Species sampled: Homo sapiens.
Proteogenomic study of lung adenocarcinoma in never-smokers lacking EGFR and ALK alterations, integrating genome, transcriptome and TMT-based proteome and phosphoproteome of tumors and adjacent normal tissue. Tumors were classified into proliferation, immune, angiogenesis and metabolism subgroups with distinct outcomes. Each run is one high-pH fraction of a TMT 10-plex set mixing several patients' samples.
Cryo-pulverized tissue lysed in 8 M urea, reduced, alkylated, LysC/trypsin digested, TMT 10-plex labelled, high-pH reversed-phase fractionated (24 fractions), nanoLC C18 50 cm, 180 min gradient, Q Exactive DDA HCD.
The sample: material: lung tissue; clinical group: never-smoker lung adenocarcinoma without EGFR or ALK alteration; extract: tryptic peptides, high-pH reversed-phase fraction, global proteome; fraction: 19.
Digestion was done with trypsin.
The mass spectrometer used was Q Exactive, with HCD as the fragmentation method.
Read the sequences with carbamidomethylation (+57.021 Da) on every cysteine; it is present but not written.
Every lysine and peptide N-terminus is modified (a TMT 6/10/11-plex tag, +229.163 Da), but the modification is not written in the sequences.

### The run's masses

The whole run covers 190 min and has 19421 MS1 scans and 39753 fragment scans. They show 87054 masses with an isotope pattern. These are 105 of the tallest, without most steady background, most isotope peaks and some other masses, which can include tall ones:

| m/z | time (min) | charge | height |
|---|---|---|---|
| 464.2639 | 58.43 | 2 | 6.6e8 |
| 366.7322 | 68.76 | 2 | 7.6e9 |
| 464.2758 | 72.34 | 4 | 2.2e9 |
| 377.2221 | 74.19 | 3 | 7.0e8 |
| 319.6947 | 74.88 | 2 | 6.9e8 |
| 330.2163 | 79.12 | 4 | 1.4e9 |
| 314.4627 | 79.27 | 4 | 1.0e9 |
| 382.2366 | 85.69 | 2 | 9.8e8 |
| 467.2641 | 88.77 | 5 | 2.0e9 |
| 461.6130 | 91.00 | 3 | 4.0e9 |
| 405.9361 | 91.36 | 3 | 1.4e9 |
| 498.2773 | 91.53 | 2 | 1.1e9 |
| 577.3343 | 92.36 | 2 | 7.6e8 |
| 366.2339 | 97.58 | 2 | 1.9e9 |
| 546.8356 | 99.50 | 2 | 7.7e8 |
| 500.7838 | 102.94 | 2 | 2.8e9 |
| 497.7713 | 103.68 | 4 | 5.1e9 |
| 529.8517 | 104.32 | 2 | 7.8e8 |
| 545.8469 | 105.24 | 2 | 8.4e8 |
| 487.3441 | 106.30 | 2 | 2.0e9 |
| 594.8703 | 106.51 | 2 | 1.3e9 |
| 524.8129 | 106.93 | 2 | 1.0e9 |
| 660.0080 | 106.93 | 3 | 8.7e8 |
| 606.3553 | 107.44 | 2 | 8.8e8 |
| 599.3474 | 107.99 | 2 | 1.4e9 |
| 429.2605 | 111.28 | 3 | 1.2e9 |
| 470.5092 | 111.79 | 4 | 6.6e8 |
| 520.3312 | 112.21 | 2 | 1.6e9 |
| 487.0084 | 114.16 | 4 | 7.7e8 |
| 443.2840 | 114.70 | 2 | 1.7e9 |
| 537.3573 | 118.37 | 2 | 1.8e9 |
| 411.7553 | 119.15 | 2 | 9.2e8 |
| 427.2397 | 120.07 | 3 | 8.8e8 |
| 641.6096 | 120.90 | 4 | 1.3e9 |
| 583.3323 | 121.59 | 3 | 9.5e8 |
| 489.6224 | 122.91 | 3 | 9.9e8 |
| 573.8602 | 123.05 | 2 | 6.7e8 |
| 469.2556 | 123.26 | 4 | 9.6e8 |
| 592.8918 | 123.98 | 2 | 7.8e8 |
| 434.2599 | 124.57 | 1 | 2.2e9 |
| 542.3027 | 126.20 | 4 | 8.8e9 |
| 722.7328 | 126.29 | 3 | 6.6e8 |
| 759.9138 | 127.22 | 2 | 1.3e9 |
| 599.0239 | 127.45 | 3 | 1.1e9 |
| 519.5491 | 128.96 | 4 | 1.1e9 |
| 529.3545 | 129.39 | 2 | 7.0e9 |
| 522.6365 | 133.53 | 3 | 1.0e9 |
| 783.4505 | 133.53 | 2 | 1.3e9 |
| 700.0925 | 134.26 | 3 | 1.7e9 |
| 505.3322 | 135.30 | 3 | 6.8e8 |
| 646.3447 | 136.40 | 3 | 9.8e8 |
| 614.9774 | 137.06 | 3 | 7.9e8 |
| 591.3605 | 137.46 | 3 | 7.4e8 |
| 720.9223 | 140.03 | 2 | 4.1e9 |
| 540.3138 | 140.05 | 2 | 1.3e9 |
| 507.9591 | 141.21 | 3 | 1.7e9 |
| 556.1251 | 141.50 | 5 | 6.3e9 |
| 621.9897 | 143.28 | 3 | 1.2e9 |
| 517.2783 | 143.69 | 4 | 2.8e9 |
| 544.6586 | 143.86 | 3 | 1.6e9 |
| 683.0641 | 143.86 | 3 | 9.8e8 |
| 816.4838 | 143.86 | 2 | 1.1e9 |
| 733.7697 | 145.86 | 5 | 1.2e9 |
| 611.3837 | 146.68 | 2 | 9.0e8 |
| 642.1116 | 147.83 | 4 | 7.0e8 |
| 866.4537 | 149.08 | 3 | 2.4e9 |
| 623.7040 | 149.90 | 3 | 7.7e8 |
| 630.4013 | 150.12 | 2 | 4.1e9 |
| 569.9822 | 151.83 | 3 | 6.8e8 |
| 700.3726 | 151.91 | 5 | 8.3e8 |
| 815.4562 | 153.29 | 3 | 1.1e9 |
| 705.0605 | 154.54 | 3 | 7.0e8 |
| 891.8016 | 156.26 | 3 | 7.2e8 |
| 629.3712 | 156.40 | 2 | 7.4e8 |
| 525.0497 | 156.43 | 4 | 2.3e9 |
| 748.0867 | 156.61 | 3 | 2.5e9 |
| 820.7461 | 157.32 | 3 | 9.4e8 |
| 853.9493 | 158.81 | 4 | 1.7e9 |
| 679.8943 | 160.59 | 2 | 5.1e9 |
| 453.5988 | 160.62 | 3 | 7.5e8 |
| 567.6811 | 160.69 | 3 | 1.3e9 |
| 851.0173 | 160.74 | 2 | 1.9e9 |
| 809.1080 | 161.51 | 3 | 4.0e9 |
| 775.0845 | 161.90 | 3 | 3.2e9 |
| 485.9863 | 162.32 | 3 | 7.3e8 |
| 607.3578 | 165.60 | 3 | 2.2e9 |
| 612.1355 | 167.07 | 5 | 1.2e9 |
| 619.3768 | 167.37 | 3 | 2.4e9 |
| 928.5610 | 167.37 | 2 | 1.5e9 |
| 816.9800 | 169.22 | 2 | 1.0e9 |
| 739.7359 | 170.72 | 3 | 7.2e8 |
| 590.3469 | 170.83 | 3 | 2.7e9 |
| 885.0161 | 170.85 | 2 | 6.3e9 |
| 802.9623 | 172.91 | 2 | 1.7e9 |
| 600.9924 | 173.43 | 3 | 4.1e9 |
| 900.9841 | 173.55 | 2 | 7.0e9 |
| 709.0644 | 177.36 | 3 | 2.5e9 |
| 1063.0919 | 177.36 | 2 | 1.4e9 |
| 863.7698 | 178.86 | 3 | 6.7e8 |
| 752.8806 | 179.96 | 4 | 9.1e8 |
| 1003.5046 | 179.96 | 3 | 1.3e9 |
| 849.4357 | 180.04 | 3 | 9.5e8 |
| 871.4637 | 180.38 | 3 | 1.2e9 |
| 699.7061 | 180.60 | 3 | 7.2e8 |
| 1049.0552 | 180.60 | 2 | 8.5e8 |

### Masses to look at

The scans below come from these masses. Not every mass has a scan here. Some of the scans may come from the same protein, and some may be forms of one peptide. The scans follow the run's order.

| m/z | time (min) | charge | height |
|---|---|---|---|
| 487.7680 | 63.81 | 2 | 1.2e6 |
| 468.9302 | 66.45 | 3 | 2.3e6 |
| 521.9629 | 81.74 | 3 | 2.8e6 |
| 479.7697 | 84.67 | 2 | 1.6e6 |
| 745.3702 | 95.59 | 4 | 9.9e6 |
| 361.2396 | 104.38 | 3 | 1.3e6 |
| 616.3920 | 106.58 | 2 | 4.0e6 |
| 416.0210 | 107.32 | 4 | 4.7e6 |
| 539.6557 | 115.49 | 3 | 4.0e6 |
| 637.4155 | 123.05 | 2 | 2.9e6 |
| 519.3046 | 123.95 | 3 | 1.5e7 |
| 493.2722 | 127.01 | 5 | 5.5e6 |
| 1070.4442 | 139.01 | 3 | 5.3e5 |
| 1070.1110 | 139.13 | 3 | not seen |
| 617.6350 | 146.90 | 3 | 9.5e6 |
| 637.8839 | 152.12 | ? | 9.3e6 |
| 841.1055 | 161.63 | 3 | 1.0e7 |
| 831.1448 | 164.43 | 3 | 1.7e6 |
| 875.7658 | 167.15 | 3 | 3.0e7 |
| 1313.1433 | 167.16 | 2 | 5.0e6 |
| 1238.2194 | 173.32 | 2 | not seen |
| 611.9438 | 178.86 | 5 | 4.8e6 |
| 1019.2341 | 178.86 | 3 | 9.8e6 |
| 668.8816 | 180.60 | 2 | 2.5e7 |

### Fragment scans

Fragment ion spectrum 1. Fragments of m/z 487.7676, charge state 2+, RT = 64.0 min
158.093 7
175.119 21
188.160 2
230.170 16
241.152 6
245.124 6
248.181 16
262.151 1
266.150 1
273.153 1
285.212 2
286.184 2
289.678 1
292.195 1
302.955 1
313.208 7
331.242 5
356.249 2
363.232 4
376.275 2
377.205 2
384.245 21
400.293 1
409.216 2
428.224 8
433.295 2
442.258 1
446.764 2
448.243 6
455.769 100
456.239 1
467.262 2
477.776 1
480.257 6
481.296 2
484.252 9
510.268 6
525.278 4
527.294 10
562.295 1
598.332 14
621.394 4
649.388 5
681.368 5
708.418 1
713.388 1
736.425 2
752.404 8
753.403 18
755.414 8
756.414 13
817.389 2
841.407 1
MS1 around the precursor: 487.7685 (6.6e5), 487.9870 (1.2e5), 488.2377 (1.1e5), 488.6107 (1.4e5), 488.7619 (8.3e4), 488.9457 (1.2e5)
Candidate: M(ox)APPASR
Probability: 0.95
Protein: Coiled-coil-helix-coiled-coil-helix domain-containing protein 2 (CHCHD2, Q9Y6H1) (or a close relative)
Fragment assignments: 175.119: y1+ | 262.151: y2+ | 527.294: y5+ | 598.332: y6+ | 377.205: b1+ | 448.243: b2+ | 713.388: b5+ | 158.093: y1-NH3+ | 245.124: y2-NH3+ | 510.268: y5-NH3+ | 384.245: b2-CH4SO+ | 481.296: b3-CH4SO+ | 649.388: b5-CH4SO+ | 736.425: b6-CH4SO+ | 455.769: p-CH4SO++ | 266.150: int(APP) | 230.170: tag ion

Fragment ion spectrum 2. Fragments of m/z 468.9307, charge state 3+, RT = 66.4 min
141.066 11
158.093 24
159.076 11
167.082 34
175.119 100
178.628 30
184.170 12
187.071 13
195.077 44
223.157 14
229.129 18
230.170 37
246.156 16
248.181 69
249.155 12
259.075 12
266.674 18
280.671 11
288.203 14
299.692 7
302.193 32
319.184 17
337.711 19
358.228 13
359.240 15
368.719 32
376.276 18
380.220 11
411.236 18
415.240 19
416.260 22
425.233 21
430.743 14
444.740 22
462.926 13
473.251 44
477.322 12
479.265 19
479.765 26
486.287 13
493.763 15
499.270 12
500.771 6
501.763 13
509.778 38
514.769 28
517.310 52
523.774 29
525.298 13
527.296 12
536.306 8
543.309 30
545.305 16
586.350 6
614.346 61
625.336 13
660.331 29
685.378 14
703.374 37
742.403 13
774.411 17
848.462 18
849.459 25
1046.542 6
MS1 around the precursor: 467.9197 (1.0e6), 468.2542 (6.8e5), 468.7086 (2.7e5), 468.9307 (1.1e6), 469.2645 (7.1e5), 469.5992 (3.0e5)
Candidate: RSSAAGEGTLAR
Probability: 0.99
Protein: Latent-transforming growth factor beta-binding protein 2 (LTBP2, Q14767)
Fragment assignments: 175.119: y1+ | 246.156: y2+ | 359.240: y3+ | 517.310: y5+ | 703.374: y7+ | 774.411: y8+ | 280.671: b3++ | 380.220: b6++ | 444.740: b7++ | 473.251: b8++ | 1046.542: b9+ | 523.774: b9++ | 158.093: y1-NH3+ | 229.129: y2-NH3+ | 543.309: b3-NH3+ | 614.346: b4-NH3+ | 685.378: b5-NH3+ | 742.403: b6-NH3+ | 514.769: b9-H2O++ | 462.926: p-H2O+++ | 230.170: tag ion

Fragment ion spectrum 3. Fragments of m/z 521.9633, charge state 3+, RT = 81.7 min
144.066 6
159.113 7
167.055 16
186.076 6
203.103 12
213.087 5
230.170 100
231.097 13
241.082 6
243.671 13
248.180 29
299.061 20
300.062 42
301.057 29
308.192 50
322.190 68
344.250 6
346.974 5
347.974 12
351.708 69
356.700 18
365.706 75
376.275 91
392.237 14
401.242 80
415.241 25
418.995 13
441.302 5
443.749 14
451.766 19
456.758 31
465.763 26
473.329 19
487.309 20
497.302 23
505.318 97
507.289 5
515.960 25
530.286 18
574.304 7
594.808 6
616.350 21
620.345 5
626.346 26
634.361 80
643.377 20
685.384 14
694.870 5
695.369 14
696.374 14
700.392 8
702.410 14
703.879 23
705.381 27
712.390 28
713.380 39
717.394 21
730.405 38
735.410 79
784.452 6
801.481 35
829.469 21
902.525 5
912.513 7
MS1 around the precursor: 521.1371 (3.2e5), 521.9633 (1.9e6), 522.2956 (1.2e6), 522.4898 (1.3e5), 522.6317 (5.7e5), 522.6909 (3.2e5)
Candidate: RGAESVTEEK
Probability: 0.99
Protein: Signal transducer and activator of transcription 5A (STAT5A, P42229) (or a close relative)
Fragment assignments: 376.275: y1+ | 505.318: y2+ | 634.361: y3+ | 735.410: y4+ | 643.377: b4+ | 322.190: b4++ | 730.405: b5+ | 365.706: b5++ | 829.469: b6+ | 415.241: b6++ | 465.763: b7++ | 530.286: b8++ | 594.808: b9++ | 487.309: y2-H2O+ | 616.350: y3-H2O+ | 717.394: y4-H2O+ | 497.302: b3-NH3+ | 626.346: b4-NH3+ | 712.390: b5-H2O+ | 713.380: b5-NH3+ | 356.700: b5-H2O++ | 912.513: b7-H2O+ | 456.758: b7-H2O++ | 702.410: a5+ | 801.481: a6+ | 515.960: p-H2O+++ | 203.103: int(TE-CO) | 213.087: int(TE-H2O) | 231.097: int(TE) | 230.170: tag ion

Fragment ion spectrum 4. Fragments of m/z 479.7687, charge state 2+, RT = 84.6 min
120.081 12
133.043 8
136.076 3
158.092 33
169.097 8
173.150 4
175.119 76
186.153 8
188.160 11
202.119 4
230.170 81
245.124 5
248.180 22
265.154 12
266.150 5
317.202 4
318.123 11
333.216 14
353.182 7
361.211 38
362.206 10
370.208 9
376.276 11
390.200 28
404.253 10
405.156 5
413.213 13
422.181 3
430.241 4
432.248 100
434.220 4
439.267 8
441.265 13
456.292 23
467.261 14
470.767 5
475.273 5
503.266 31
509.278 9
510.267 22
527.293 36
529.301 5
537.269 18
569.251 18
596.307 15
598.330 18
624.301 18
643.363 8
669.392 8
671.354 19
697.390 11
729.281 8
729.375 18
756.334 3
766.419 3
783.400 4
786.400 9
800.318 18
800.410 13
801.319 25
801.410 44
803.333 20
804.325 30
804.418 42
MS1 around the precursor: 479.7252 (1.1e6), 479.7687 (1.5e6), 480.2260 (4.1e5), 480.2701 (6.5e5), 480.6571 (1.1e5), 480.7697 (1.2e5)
Compared with scan 1, the neutral mass is about 16.00 Da lighter. The peaks in common include that scan's y1+, y5+ and y6+. Shifted by that mass: that scan's b1+ to 361.211, b2+ to 432.248, b5+ to 697.390.
Candidate: MAPPASR
Probability: 0.98
Protein: Coiled-coil-helix-coiled-coil-helix domain-containing protein 2 (CHCHD2, Q9Y6H1) (or a close relative)
Fragment assignments: 175.119: y1+ | 430.241: y4+ | 527.293: y5+ | 598.330: y6+ | 361.211: b1+ | 432.248: b2+ | 529.301: b3+ | 697.390: b5+ | 158.092: y1-NH3+ | 245.124: y2-NH3+ | 413.213: y4-NH3+ | 509.278: y5-H2O+ | 510.267: y5-NH3+ | 766.419: b6-H2O+ | 333.216: a1+ | 404.253: a2+ | 669.392: a5+ | 470.767: p-H2O++ | 266.150: int(APP) | 353.182: int(PPAS) | 230.170: tag ion

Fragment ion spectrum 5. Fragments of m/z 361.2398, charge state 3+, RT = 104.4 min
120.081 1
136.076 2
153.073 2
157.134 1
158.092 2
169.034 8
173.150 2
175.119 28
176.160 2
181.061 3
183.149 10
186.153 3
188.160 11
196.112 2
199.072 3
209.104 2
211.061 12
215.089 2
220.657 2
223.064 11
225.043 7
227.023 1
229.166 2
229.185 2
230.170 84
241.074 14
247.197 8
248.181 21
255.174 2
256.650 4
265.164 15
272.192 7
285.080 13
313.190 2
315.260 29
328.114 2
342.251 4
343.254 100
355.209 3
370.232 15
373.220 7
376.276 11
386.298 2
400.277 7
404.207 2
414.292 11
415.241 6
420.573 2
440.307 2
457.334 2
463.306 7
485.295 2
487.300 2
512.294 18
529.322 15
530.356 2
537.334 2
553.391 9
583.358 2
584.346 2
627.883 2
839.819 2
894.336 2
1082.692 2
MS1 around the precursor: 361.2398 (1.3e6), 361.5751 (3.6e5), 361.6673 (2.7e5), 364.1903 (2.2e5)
Candidate: IPIPTRR
Probability: 0.85
Protein: Phospholipase D1 (PLD1, Q13393)
Fragment assignments: 175.119: y1+ | 529.322: y4+ | 265.164: y4++ | 370.232: y6++ | 343.254: b1+ | 440.307: b2+ | 553.391: b3+ | 158.092: y1-NH3+ | 415.241: y3-NH3+ | 512.294: y4-NH3+ | 256.650: y4-NH3++ | 313.190: y5-NH3++ | 315.260: a1+ | 355.209: int(PTR) | 230.170: tag ion

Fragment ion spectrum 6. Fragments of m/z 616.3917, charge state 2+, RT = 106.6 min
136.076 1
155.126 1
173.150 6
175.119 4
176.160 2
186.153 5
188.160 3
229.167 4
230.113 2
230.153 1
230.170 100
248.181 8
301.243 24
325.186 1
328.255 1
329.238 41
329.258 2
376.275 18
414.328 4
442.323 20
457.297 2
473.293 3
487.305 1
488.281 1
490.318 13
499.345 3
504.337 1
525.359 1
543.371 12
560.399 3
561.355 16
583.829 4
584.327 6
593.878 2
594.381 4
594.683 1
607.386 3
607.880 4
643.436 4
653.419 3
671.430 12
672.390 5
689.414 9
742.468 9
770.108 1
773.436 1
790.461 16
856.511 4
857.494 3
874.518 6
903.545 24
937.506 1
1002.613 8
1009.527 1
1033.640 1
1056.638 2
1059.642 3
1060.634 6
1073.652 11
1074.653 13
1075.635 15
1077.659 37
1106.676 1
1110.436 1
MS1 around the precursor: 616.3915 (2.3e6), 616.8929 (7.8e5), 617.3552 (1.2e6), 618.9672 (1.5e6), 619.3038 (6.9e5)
Candidate: VLTQANK
Probability: 0.99
Protein: Protein transport protein Sec31A (SEC31A, O94979)
Fragment assignments: 376.275: y1+ | 490.318: y2+ | 561.355: y3+ | 689.414: y4+ | 790.461: y5+ | 903.545: y6+ | 329.238: b1+ | 442.323: b2+ | 543.371: b3+ | 671.430: b4+ | 742.468: b5+ | 856.511: b6+ | 473.293: y2-NH3+ | 672.390: y4-NH3+ | 773.436: y5-NH3+ | 525.359: b3-H2O+ | 653.419: b4-H2O+ | 301.243: a1+ | 414.328: a2+ | 643.436: a4+ | 607.386: p-H2O++ | 607.880: p-NH3++ | 230.113: int(TQ) | 230.170: tag ion

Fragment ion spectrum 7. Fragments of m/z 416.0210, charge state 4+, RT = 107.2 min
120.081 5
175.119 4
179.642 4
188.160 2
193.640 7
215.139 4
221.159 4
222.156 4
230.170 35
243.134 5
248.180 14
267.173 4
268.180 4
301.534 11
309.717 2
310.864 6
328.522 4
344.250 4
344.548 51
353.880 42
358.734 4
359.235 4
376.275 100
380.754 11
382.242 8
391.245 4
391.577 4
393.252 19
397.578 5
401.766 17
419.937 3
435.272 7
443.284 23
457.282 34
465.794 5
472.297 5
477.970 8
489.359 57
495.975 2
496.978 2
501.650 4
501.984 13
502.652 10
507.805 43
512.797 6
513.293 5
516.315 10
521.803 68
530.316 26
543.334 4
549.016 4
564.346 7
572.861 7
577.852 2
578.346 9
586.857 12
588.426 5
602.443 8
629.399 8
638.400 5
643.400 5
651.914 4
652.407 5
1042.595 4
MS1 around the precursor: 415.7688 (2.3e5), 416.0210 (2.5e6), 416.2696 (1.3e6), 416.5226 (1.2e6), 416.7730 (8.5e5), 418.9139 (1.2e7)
Candidate: RFIRQEIIK
Probability: 0.99
Protein: Collagen alpha-1(XVI) chain (COL16A1, Q07092)
Fragment assignments: 376.275: y1+ | 489.359: y2+ | 602.443: y3+ | 638.400: y8++ | 193.640: b1++ | 267.173: b2++ | 401.766: b4++ | 268.180: b4+++ | 465.794: b5++ | 310.864: b5+++ | 530.316: b6++ | 353.880: b6+++ | 586.857: b7++ | 391.577: b7+++ | 643.400: b8++ | 516.315: b2-NH3+ | 629.399: b3-NH3+ | 393.252: b4-NH3++ | 457.282: b5-NH3++ | 1042.595: b6-NH3+ | 521.803: b6-NH3++ | 577.852: b7-H2O++ | 578.346: b7-NH3++ | 215.139: int(EI-CO) | 243.134: int(EI) | 120.081: F immonium | 230.170: tag ion

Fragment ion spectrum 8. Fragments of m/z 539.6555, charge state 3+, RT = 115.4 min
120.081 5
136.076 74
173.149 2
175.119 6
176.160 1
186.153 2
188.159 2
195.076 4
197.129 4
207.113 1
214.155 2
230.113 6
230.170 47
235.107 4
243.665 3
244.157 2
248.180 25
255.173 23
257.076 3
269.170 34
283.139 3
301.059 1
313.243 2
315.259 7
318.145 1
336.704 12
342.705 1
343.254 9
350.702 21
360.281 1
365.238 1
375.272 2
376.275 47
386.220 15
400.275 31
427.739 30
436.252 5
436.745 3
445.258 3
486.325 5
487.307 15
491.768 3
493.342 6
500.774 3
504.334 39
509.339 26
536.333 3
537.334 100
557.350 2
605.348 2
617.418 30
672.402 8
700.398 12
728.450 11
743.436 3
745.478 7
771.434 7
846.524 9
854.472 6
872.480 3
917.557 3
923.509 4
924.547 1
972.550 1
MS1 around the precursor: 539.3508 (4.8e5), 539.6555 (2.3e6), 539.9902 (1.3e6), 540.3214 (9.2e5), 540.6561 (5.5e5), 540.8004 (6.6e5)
Candidate: LGHYATQLQK
Probability: 0.99
Protein: Signal transducer and activator of transcription 5A (STAT5A, P42229)
Fragment assignments: 376.275: y1+ | 504.334: y2+ | 617.418: y3+ | 745.478: y4+ | 846.524: y5+ | 917.557: y6+ | 343.254: b1+ | 400.275: b2+ | 537.334: b3+ | 269.170: b3++ | 700.398: b4+ | 350.702: b4++ | 771.434: b5+ | 386.220: b5++ | 872.480: b6+ | 436.745: b6++ | 500.774: b7++ | 486.325: y2-H2O+ | 487.307: y2-NH3+ | 244.157: y2-NH3++ | 728.450: y4-NH3+ | 854.472: b6-H2O+ | 427.739: b6-H2O++ | 491.768: b7-H2O++ | 315.259: a1+ | 509.339: a3+ | 672.402: a4+ | 743.436: a5+ | 207.113: int(YA-CO) | 230.113: int(TQ) | 235.107: int(YA) | 136.076: Y immonium | 230.170: tag ion

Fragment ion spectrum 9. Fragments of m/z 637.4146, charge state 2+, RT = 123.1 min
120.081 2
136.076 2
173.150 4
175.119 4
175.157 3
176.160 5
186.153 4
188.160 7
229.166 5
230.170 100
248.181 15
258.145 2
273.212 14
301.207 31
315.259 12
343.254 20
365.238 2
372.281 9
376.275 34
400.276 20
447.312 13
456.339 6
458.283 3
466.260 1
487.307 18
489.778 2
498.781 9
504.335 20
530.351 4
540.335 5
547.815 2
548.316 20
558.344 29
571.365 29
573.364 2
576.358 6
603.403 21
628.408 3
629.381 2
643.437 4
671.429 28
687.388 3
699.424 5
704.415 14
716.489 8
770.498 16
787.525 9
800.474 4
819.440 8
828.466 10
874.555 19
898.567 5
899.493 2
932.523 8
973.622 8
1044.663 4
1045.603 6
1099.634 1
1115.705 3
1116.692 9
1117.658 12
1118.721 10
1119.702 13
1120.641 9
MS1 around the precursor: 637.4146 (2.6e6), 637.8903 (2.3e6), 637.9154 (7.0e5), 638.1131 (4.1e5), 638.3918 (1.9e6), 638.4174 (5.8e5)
Candidate: AVSAIVQK
Probability: 0.99
Protein: RNA-binding protein Nova-2 (NOVA2, Q9UNW9)
Fragment assignments: 376.275: y1+ | 504.335: y2+ | 603.403: y3+ | 716.489: y4+ | 787.525: y5+ | 874.555: y6+ | 973.622: y7+ | 301.207: b1+ | 400.276: b2+ | 487.307: b3+ | 558.344: b4+ | 671.429: b5+ | 770.498: b6+ | 540.335: b4-H2O+ | 273.212: a1+ | 372.281: a2+ | 530.351: a4+ | 643.437: a5+ | 628.408: p-H2O++ | 258.145: int(VSA) | 230.170: tag ion

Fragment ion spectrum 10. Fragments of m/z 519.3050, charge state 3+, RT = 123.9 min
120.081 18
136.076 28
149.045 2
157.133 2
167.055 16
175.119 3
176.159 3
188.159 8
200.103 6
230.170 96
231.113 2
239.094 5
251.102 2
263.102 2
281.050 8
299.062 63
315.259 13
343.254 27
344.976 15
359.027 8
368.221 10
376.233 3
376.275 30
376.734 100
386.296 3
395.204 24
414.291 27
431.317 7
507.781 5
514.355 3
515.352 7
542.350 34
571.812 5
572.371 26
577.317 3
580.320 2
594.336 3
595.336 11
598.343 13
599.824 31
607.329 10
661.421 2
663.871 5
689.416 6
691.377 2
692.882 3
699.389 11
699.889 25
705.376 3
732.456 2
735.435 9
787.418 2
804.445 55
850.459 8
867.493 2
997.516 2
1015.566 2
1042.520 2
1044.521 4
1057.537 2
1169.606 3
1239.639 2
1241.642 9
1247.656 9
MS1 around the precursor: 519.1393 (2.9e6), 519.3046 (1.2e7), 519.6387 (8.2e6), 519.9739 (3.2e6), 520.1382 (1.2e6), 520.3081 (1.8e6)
Candidate: LAQFDYGRK
Probability: 0.99
Protein: ATPase family AAA domain-containing protein 3A (ATAD3A, Q9NVI7) (or a close relative)
Fragment assignments: 376.275: y1+ | 376.734: y4++ | 867.493: y5+ | 507.781: y6++ | 571.812: y7++ | 607.329: y8++ | 343.254: b1+ | 414.291: b2+ | 542.350: b3+ | 689.416: b4+ | 804.445: b5+ | 515.352: y2-NH3+ | 572.371: y3-NH3+ | 735.435: y4-NH3+ | 368.221: y4-NH3++ | 850.459: y5-NH3+ | 787.418: b5-NH3+ | 315.259: a1+ | 386.296: a2+ | 514.355: a3+ | 661.421: a4+ | 200.103: int(AQ) | 263.102: int(FD) | 120.081: F immonium | 136.076: Y immonium | 230.170: tag ion

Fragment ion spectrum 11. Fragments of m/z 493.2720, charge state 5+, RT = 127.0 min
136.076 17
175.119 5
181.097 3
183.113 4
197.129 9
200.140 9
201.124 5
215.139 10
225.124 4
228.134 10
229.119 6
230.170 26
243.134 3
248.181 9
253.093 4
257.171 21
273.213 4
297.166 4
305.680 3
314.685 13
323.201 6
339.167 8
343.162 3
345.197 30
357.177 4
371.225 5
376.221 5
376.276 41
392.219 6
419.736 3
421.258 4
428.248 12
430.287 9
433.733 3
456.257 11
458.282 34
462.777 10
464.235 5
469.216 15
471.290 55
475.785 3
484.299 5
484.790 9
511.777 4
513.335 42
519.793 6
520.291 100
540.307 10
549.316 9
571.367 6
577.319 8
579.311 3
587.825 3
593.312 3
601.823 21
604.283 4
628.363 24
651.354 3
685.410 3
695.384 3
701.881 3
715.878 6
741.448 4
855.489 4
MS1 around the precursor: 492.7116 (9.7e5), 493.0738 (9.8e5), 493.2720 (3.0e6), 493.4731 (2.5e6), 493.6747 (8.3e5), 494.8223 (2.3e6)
Candidate: DLINRM(ox)DYVEINIDHK
Probability: 0.90
Protein: Vigilin (HDLBP, Q00341)
Fragment assignments: 376.276: y1+ | 513.335: y2+ | 257.171: y2++ | 628.363: y3+ | 314.685: y3++ | 741.448: y4+ | 371.225: y4++ | 855.489: y5+ | 428.248: y5++ | 484.790: y6++ | 549.316: y7++ | 593.312: y12+++ | 345.197: b1+ | 458.282: b2+ | 571.367: b3+ | 685.410: b4+ | 421.258: b5++ | 305.680: y3-H2O++ | 419.736: y5-NH3++ | 475.785: y6-H2O++ | 540.307: y7-H2O++ | 430.287: a2+ | 200.140: int(IN-CO) | 201.124: int(VE-CO) | 215.139: int(EI-CO) | 225.124: int(EI-H2O) | 228.134: int(IN) | 229.119: int(VE) | 243.134: int(EI) | 253.093: int(DH) | 339.167: int(EIN-H2O) | 343.162: int(NID) | 357.177: int(EIN) | 136.076: Y immonium | 230.170: tag ion

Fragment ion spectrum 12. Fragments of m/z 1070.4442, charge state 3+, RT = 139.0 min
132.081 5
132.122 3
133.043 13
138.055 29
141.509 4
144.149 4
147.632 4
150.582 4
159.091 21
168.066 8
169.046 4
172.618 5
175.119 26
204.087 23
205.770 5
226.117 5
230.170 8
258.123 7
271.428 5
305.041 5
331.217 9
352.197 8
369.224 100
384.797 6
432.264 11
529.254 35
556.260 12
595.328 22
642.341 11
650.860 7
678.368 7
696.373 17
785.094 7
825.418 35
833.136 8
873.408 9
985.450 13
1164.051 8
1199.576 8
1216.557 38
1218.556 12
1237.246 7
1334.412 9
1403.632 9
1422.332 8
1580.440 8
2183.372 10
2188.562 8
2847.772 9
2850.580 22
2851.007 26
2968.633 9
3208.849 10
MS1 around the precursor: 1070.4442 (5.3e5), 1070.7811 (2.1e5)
Candidate: TTYTECCCQDGEAWSQQCALCPPR at M+2
Probability: 0.65
Alternative assignments: TTYTECCCQ(deam)DGEAWSQQCALCPPR at M+1, 0.25
Protein: Latent-transforming growth factor beta-binding protein 2 (LTBP2, Q14767)
Fragment assignments for the leading candidate: 175.119: y1+ | 369.224: y3+ | 529.254: y4+ | 642.341: y5+ | 873.408: y7+ | 1216.557: y10+ | 331.217: b1+ | 432.264: b2+ | 595.328: b3+ | 696.373: b4+ | 825.418: b5+ | 985.450: b6+ | 352.197: y3-NH3+ | 678.368: b4-H2O+ | 258.123: int(AW) | 133.043: C(cam) immonium | 159.091: W immonium | 230.170: tag ion

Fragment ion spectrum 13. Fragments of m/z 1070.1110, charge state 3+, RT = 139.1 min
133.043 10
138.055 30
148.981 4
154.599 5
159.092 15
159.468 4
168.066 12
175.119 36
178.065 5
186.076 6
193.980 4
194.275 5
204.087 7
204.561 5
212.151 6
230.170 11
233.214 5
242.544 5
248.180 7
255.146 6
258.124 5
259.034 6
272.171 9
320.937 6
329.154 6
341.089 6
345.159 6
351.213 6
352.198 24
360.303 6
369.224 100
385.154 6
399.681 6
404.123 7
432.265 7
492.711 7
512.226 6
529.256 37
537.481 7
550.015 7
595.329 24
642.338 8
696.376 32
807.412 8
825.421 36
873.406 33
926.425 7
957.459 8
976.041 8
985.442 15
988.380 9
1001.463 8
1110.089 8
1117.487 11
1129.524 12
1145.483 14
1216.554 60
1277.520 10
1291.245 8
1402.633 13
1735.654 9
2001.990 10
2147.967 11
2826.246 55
Candidate: TTYTECCCQDGEAWSQQCALCPPR at M+1
Probability: 0.75
Alternative assignments: TTYTECCCQ(deam)DGEAWSQQCALCPPR, 0.25
Protein: Latent-transforming growth factor beta-binding protein 2 (LTBP2, Q14767)
Fragment assignments for the leading candidate: 175.119: y1+ | 272.171: y2+ | 369.224: y3+ | 529.256: y4+ | 642.338: y5+ | 873.406: y7+ | 1001.463: y8+ | 1129.524: y9+ | 1216.554: y10+ | 1402.633: y11+ | 432.265: b2+ | 595.329: b3+ | 696.376: b4+ | 825.421: b5+ | 985.442: b6+ | 1145.483: b7+ | 255.146: y2-NH3+ | 351.213: y3-H2O+ | 352.198: y3-NH3+ | 512.226: y4-NH3+ | 807.412: b5-H2O+ | 957.459: a6+ | 1117.487: a7+ | 258.124: int(AW) | 345.159: int(CAL) | 404.123: int(CQD) | 133.043: C(cam) immonium | 159.092: W immonium | 230.170: tag ion

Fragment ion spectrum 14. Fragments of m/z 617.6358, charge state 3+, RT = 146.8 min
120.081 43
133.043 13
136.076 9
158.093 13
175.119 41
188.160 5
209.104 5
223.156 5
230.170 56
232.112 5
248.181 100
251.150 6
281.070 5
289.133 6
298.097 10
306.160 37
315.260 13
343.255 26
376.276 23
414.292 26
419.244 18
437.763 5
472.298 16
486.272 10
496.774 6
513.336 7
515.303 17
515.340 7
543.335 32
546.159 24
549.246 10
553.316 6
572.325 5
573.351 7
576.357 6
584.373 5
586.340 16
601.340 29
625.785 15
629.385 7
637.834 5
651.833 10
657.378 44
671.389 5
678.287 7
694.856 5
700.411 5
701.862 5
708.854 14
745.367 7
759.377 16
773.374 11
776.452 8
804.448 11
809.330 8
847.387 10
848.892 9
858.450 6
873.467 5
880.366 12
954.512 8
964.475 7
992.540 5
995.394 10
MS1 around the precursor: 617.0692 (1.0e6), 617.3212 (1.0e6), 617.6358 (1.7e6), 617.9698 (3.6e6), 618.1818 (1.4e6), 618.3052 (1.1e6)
Candidate: IEEVRDAMENEMR
Probability: 0.99
Protein: MICOS complex subunit MIC60 (IMMT, Q16891)
Fragment assignments: 175.119: y1+ | 306.160: y2+ | 549.246: y4+ | 678.287: y5+ | 809.330: y6+ | 880.366: y7+ | 995.394: y8+ | 625.785: y10++ | 343.255: b1+ | 472.298: b2+ | 601.340: b3+ | 700.411: b4+ | 486.272: b6++ | 651.833: b9++ | 708.854: b10++ | 773.374: b11++ | 158.093: y1-NH3+ | 289.133: y2-NH3+ | 954.512: b6-NH3+ | 315.260: a1+ | 230.170: tag ion

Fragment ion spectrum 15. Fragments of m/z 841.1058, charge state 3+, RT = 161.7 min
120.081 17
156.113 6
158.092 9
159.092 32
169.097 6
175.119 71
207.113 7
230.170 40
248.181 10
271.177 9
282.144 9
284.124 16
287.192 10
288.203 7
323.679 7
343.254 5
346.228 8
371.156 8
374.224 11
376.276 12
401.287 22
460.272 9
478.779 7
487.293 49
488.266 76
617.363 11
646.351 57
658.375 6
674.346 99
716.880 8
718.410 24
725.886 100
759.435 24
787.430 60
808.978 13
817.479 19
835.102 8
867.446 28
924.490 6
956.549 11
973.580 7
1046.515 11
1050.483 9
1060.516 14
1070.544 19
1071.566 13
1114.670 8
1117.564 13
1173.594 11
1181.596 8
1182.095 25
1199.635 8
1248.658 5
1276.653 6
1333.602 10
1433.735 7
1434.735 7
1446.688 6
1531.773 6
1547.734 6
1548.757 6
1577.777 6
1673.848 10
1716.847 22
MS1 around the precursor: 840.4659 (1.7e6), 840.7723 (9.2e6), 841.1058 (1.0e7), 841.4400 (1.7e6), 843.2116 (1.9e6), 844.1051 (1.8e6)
Candidate: GSNWIPADSFQDRVTSELLR at M+1
Probability: 0.99
Protein: Beta-mannosidase (MANBA, O00462)
Fragment assignments: 175.119: y1+ | 288.203: y2+ | 401.287: y3+ | 617.363: y5+ | 718.410: y6+ | 817.479: y7+ | 973.580: y8+ | 487.293: y8++ | 725.886: y12++ | 867.446: y15++ | 1117.564: y19++ | 287.192: b1+ | 374.224: b2+ | 488.266: b3+ | 674.346: b4+ | 787.430: b5+ | 1070.544: b8+ | 1547.734: b12+ | 1060.516: b17++ | 1173.594: b19++ | 158.092: y1-NH3+ | 271.177: y2-NH3+ | 956.549: y8-NH3+ | 478.779: y8-NH3++ | 1199.635: y10-NH3+ | 1433.735: y12-NH3+ | 716.880: y12-H2O++ | 1548.757: y13-NH3+ | 1716.847: y15-NH3+ | 346.228: a2+ | 460.272: a3+ | 646.351: a4+ | 759.435: a5+ | 835.102: p-NH3+++ | 169.097: int(PA) | 284.124: int(PAD) | 371.156: int(PADS) | 120.081: F immonium | 159.092: W immonium | 230.170: tag ion | 1434.735: y12-NH3+ M+1

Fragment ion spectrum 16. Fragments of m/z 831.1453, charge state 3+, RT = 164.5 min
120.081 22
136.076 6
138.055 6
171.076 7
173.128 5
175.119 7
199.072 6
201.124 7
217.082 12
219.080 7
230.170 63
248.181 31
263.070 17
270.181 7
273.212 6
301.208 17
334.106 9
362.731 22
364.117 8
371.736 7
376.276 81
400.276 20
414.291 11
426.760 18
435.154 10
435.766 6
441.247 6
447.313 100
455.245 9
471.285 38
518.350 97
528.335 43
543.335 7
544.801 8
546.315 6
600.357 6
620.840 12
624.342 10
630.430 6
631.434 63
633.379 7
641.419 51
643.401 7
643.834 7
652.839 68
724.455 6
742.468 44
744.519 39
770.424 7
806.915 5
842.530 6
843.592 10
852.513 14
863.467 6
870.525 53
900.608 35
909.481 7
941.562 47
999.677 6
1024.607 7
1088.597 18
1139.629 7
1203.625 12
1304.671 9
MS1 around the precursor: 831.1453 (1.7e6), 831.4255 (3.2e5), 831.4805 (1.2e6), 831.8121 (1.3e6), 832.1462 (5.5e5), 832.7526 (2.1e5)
Candidate: AVQLTQAM(ox)DTSTVGVLLAAK
Probability: 0.99
Protein: Protein transport protein Sec31A (SEC31A, O94979)
Fragment assignments: 376.276: y1+ | 447.313: y2+ | 518.350: y3+ | 631.434: y4+ | 744.519: y5+ | 843.592: y6+ | 900.608: y7+ | 999.677: y8+ | 301.208: b1+ | 400.276: b2+ | 528.335: b3+ | 641.419: b4+ | 742.468: b5+ | 870.525: b6+ | 941.562: b7+ | 1088.597: b8+ | 1203.625: b9+ | 1304.671: b10+ | 724.455: b5-H2O+ | 852.513: b6-H2O+ | 1139.629: b9-CH4SO+ | 273.212: a1+ | 842.530: a6+ | 173.128: int(TV-CO) | 199.072: int(DT-H2O) | 201.124: int(TV) | 217.082: int(DT) | 219.080: int(AM(ox)) | 263.070: int(M(ox)D) | 270.181: int(GVL) | 334.106: int(AM(ox)D) | 364.117: int(M(ox)DT) | 435.154: int(AM(ox)DT) | 230.170: tag ion

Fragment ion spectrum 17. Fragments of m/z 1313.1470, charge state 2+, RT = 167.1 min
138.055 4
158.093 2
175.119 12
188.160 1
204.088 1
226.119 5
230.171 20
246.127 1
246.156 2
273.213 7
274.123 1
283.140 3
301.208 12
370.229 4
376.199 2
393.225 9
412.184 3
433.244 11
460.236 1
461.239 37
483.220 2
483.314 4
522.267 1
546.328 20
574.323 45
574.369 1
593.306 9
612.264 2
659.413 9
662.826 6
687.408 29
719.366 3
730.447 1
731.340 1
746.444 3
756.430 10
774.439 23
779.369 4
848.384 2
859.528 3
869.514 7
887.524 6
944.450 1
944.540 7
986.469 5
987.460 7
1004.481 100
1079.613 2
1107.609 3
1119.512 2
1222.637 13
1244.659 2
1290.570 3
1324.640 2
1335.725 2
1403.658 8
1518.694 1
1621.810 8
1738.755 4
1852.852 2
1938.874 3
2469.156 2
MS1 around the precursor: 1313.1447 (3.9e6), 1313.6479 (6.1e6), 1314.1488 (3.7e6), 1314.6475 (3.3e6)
Candidate: ACLISLGYDIGNDPQGEAEFAR
Probability: 0.99
Protein: Alpha-actinin-1 (ACTN1, P12814)
Fragment assignments: 175.119: y1+ | 246.156: y2+ | 393.225: y3+ | 522.267: y4+ | 593.306: y5+ | 779.369: y7+ | 1004.481: y9+ | 1119.512: y10+ | 1290.570: y12+ | 1403.658: y13+ | 1518.694: y14+ | 1738.755: y16+ | 1938.874: y18+ | 301.208: b1+ | 461.239: b2+ | 574.323: b3+ | 687.408: b4+ | 774.439: b5+ | 887.524: b6+ | 944.540: b7+ | 1107.609: b8+ | 1222.637: b9+ | 1335.725: b10+ | 1621.810: b13+ | 158.093: y1-NH3+ | 376.199: y3-NH3+ | 986.469: y9-H2O+ | 987.460: y9-NH3+ | 756.430: b5-H2O+ | 869.514: b6-H2O+ | 273.213: a1+ | 433.244: a2+ | 546.328: a3+ | 659.413: a4+ | 746.444: a5+ | 859.528: a6+ | 1079.613: a8+ | 226.119: int(PQ) | 246.127: int(CL-CO) | 274.123: int(CL) | 283.140: int(PQG) | 412.184: int(PQGE) | 483.220: int(PQGEA) | 612.264: int(PQGEAE) | 230.171: tag ion

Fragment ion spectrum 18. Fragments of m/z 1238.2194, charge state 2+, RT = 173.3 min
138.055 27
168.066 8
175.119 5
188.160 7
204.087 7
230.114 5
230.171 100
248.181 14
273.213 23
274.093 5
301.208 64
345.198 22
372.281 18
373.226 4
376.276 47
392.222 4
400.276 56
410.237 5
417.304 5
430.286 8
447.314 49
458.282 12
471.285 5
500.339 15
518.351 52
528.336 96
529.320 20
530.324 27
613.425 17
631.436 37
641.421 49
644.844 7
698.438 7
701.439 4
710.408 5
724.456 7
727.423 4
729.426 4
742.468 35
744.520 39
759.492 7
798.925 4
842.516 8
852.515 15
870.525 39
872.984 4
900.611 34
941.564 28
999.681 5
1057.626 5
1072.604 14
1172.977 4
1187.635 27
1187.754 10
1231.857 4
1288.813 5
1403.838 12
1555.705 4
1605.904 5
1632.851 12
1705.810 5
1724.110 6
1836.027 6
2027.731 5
Against scan 16, this peptide measures about 15.99 Da lighter. The peaks in common include that scan's b7+, y1+, y2+, y3+, y4+, y5+, y7+ and y8+. Shifted by that mass: that scan's b8+ to 1072.604, b9+ to 1187.635.
Candidate: AVQLTQAMDTSTVGVLLAAK
Probability: 0.99
Protein: Protein transport protein Sec31A (SEC31A, O94979)
Fragment assignments: 376.276: y1+ | 447.314: y2+ | 518.351: y3+ | 631.436: y4+ | 744.520: y5+ | 900.611: y7+ | 999.681: y8+ | 1187.754: y10+ | 1288.813: y11+ | 1403.838: y12+ | 1605.904: y14+ | 301.208: b1+ | 400.276: b2+ | 528.336: b3+ | 641.421: b4+ | 742.468: b5+ | 870.525: b6+ | 941.564: b7+ | 1072.604: b8+ | 1187.635: b9+ | 1632.851: b14+ | 430.286: y2-NH3+ | 613.425: y4-H2O+ | 724.456: b5-H2O+ | 852.515: b6-H2O+ | 273.213: a1+ | 372.281: a2+ | 500.339: a3+ | 230.114: int(TQ) | 230.171: tag ion

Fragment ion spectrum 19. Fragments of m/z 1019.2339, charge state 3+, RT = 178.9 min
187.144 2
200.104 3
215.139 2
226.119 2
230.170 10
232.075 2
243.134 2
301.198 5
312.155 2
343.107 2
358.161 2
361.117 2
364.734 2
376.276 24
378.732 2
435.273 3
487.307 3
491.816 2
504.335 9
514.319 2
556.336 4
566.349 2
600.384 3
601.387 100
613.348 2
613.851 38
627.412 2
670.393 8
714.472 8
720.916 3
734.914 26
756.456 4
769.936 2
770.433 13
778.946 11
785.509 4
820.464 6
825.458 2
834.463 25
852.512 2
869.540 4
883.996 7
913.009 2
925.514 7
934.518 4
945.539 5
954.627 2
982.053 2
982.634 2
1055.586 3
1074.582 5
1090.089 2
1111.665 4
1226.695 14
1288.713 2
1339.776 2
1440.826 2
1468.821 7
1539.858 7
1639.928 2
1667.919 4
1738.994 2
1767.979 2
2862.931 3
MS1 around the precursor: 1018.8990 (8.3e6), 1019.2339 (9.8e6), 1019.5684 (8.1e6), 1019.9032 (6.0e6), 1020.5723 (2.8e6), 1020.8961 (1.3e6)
Candidate: RIQEIIEDLEAQVTLECAIPQK at M+1
Probability: 0.99
Protein: Vigilin (HDLBP, Q00341)
Fragment assignments: 376.276: y1+ | 504.335: y2+ | 601.387: y3+ | 301.198: y3++ | 714.472: y4+ | 785.509: y5+ | 945.539: y6+ | 1074.582: y7+ | 1288.713: y9+ | 627.412: b3+ | 756.456: b4+ | 378.732: b4++ | 869.540: b5+ | 435.273: b5++ | 491.816: b6++ | 1111.665: b7+ | 556.336: b7++ | 1226.695: b8+ | 613.851: b8++ | 1339.776: b9+ | 670.393: b9++ | 1468.821: b10+ | 734.914: b10++ | 1539.858: b11+ | 770.433: b11++ | 1667.919: b12+ | 834.463: b12++ | 883.996: b13++ | 934.518: b14++ | 1055.586: b16++ | 487.307: y2-NH3+ | 852.512: b5-NH3+ | 825.458: b12-H2O++ | 925.514: b14-H2O++ | 982.053: b15-H2O++ | 1440.826: a10+ | 1639.928: a12+ | 187.144: int(TL-CO) | 200.104: int(AQ) | 215.139: int(TL) | 226.119: int(PQ) | 232.075: int(CA) | 243.134: int(EI) | 343.107: int(ECA-H2O) | 358.161: int(IED) | 361.117: int(ECA) | 230.170: tag ion

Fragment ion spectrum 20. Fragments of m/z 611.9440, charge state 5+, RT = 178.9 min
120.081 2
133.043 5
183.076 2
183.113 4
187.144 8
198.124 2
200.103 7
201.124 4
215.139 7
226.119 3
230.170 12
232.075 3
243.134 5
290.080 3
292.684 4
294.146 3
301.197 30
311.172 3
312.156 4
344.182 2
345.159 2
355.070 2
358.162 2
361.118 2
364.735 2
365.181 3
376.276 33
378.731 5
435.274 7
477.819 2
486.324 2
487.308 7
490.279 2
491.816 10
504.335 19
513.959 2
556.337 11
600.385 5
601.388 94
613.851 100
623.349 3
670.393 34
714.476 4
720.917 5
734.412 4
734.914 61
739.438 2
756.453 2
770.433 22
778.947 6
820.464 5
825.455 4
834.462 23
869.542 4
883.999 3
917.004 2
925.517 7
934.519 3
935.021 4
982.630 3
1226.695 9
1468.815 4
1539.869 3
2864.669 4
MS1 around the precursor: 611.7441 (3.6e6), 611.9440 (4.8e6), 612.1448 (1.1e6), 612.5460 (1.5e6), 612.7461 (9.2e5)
Candidate: RIQEIIEDLEAQVTLECAIPQK at M+1
Probability: 0.99
Protein: Vigilin (HDLBP, Q00341)
Fragment assignments: 376.276: y1+ | 504.335: y2+ | 601.388: y3+ | 301.197: y3++ | 714.476: y4+ | 756.453: b4+ | 378.731: b4++ | 869.542: b5+ | 435.274: b5++ | 982.630: b6+ | 491.816: b6++ | 556.337: b7++ | 1226.695: b8+ | 613.851: b8++ | 670.393: b9++ | 1468.815: b10+ | 734.914: b10++ | 1539.869: b11+ | 770.433: b11++ | 834.462: b12++ | 883.999: b13++ | 934.519: b14++ | 486.324: y2-H2O+ | 487.308: y2-NH3+ | 292.684: y3-NH3++ | 739.438: b4-NH3+ | 825.455: b12-H2O++ | 925.517: b14-H2O++ | 183.113: int(VT-H2O) | 187.144: int(TL-CO) | 198.124: int(PQ-CO) | 200.103: int(AQ) | 201.124: int(VT) | 215.139: int(TL) | 226.119: int(PQ) | 232.075: int(CA) | 243.134: int(EI) | 290.080: int(EC) | 344.182: int(TLE) | 345.159: int(CAI) | 358.162: int(IED) | 361.118: int(ECA) | 133.043: C(cam) immonium | 230.170: tag ion | 935.021: b14++ M+1

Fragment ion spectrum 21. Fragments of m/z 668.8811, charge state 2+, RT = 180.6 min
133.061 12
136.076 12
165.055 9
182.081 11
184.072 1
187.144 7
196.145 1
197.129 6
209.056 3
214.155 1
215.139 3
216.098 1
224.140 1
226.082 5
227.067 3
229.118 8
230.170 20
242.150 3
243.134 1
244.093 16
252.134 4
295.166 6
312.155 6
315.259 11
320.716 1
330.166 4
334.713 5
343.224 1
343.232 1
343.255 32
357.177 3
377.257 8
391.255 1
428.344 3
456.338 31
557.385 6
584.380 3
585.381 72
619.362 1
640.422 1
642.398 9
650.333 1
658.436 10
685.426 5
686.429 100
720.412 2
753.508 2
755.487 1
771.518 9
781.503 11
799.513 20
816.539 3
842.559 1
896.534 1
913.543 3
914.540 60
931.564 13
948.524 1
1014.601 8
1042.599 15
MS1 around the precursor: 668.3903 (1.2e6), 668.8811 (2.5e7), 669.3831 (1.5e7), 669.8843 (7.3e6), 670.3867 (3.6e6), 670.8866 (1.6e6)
Candidate: LLETIDQLY
Probability: 0.99
Protein: Alpha-actinin-1 (ACTN1, P12814)
Fragment assignments: 182.081: y1+ | 295.166: y2+ | 343.255: b1+ | 456.338: b2+ | 585.381: b3+ | 686.429: b4+ | 799.513: b5+ | 914.540: b6+ | 1042.599: b7+ | 781.503: b5-H2O+ | 896.534: b6-H2O+ | 315.259: a1+ | 428.344: a2+ | 557.385: a3+ | 658.436: a4+ | 771.518: a5+ | 1014.601: a7+ | 187.144: int(TI-CO) | 197.129: int(TI-H2O) | 214.155: int(QL-CO) | 215.139: int(TI) | 216.098: int(DQ-CO) | 229.118: int(ID) | 242.150: int(QL) | 243.134: int(LE) | 244.093: int(DQ) | 312.155: int(TID-H2O) | 330.166: int(TID) | 357.177: int(IDQ) | 136.076: Y immonium | 230.170: tag ion

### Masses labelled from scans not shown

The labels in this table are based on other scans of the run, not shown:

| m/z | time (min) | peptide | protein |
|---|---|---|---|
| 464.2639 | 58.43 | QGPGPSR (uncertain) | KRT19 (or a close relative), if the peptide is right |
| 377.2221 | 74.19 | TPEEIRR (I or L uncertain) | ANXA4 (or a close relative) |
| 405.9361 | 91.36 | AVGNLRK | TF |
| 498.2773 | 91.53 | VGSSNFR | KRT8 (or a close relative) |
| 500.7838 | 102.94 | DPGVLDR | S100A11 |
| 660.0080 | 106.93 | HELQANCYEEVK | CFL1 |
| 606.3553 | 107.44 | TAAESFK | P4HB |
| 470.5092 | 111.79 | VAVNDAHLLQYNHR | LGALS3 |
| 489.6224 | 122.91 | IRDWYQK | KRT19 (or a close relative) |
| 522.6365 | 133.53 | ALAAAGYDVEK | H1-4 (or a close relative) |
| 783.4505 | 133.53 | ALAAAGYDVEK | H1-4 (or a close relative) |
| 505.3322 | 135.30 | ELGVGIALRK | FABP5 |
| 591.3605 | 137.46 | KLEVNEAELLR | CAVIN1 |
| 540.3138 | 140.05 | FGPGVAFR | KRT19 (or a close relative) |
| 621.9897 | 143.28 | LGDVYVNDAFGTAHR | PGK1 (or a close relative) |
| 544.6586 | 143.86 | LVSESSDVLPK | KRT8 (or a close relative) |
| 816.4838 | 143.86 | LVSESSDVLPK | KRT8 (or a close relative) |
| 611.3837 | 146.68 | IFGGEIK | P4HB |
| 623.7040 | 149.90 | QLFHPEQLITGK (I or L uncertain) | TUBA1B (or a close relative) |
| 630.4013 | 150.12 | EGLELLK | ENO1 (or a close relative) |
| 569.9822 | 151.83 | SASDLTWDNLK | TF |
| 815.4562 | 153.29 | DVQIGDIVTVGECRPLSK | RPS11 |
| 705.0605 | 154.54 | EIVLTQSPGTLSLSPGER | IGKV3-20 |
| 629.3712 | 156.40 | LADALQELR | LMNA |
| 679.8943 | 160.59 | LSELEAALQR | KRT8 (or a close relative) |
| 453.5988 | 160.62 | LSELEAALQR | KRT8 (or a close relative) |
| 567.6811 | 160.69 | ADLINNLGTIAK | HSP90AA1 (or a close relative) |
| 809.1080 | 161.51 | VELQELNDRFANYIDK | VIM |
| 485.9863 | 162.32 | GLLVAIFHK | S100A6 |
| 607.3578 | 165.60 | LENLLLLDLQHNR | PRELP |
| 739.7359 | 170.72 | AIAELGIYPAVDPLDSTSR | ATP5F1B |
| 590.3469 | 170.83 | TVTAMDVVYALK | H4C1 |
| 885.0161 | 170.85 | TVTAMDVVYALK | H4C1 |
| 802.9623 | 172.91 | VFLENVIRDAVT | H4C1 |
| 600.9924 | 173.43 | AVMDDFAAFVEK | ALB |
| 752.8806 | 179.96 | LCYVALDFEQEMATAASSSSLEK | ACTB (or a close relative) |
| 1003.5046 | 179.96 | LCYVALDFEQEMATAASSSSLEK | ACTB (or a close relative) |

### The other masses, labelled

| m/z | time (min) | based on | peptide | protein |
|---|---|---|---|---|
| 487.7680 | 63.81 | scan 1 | M(ox)APPASR | CHCHD2 (or a close relative) |
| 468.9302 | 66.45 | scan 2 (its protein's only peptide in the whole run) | RSSAAGEGTLAR | LTBP2 (rests on one peptide) |
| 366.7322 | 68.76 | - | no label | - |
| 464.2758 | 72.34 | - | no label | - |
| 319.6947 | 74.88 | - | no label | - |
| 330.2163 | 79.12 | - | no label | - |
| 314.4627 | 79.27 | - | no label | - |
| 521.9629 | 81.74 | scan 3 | RGAESVTEEK | STAT5A (or a close relative) |
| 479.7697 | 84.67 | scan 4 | MAPPASR | CHCHD2 (or a close relative) |
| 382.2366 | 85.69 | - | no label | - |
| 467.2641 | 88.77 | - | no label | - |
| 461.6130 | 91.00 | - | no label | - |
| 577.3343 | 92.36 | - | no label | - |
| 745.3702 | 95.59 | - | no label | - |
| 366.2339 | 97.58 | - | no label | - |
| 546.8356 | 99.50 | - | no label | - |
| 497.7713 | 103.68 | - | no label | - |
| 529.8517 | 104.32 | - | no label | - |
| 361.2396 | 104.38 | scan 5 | IPIPTRR | PLD1 |
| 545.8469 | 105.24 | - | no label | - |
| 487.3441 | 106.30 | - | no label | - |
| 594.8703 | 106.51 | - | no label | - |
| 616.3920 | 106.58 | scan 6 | VLTQANK | SEC31A |
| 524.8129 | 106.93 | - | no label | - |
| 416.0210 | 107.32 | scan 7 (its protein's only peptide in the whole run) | RFIRQEIIK | COL16A1 (rests on one peptide) |
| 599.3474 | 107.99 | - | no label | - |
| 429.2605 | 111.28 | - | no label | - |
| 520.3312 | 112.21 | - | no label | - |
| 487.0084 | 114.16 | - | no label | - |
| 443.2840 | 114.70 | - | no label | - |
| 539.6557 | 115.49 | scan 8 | LGHYATQLQK | STAT5A |
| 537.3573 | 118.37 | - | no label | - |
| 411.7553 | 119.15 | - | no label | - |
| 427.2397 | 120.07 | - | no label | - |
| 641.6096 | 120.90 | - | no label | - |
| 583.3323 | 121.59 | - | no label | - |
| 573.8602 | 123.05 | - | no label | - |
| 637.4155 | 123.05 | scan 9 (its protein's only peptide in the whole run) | AVSAIVQK | NOVA2 (rests on one peptide) |
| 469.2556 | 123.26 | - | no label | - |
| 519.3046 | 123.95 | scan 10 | LAQFDYGRK | ATAD3A (or a close relative) |
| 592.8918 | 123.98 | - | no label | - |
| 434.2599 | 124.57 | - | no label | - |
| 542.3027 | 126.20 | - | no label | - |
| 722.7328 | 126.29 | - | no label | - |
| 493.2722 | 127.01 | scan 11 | DLINRM(ox)DYVEINIDHK | HDLBP |
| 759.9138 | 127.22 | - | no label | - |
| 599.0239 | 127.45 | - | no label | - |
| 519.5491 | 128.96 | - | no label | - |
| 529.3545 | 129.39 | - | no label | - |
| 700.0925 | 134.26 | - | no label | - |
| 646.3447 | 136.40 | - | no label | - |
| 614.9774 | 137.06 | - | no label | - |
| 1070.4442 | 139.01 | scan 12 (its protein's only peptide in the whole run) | TTYTECCCQDGEAWSQQCALCPPR at M+2 (uncertain) | LTBP2 (rests on one peptide) |
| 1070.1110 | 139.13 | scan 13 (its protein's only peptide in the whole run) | TTYTECCCQDGEAWSQQCALCPPR at M+1 (uncertain) | LTBP2 (rests on one peptide) |
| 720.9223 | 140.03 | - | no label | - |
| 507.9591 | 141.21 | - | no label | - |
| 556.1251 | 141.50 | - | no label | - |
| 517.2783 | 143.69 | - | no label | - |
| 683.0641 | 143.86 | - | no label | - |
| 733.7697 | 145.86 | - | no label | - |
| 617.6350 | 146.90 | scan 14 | IEEVRDAMENEMR | IMMT |
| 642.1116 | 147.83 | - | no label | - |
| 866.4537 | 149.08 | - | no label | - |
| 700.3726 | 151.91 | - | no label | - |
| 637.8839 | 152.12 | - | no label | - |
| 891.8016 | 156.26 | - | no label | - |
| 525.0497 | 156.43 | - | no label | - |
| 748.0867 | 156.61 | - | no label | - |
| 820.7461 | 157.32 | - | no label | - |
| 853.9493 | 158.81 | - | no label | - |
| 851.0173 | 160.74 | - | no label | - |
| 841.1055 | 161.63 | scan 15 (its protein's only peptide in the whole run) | GSNWIPADSFQDRVTSELLR at M+1 | MANBA (rests on one peptide) |
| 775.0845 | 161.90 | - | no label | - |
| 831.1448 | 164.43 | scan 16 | AVQLTQAM(ox)DTSTVGVLLAAK | SEC31A |
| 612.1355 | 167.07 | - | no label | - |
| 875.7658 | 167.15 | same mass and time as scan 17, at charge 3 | ACLISLGYDIGNDPQGEAEFAR | ACTN1 |
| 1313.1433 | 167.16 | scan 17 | ACLISLGYDIGNDPQGEAEFAR | ACTN1 |
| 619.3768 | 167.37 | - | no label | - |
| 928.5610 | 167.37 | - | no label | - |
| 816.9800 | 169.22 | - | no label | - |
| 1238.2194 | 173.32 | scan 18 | AVQLTQAMDTSTVGVLLAAK | SEC31A |
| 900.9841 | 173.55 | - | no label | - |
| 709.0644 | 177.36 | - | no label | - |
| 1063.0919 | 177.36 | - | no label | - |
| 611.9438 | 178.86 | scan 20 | RIQEIIEDLEAQVTLECAIPQK at M+1 | HDLBP |
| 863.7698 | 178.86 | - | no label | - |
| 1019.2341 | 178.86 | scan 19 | RIQEIIEDLEAQVTLECAIPQK at M+1 | HDLBP |
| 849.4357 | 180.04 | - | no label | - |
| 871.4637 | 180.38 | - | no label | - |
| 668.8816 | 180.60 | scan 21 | LLETIDQLY | ACTN1 |
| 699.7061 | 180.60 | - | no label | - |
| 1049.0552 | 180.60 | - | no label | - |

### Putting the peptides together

- Scans 2, 12 and 13: 2 peptides of Latent-transforming growth factor beta-binding protein 2 (LTBP2, Q14767). These scans cover residues 248-259 and 1604-1627 of its 1821 residues.
- Scans 3 and 8: 2 peptides of Signal transducer and activator of transcription 5A (STAT5A, P42229). These scans cover residues 87-96 and 430-439 of its 794 residues. 1 of the peptides could also come from a close relative.
- Scans 6, 16 and 18: 2 peptides of Protein transport protein Sec31A (SEC31A, O94979). These scans cover residues 730-749 and 1211-1217 of its 1220 residues.
- Scans 11, 19 and 20: 2 peptides of Vigilin (HDLBP, Q00341). These scans cover residues 430-445 and 862-883 of its 1268 residues.
- Scans 17 and 21: 2 peptides of Alpha-actinin-1 (ACTN1, P12814). These scans cover residues 503-511 and 773-794 of its 892 residues.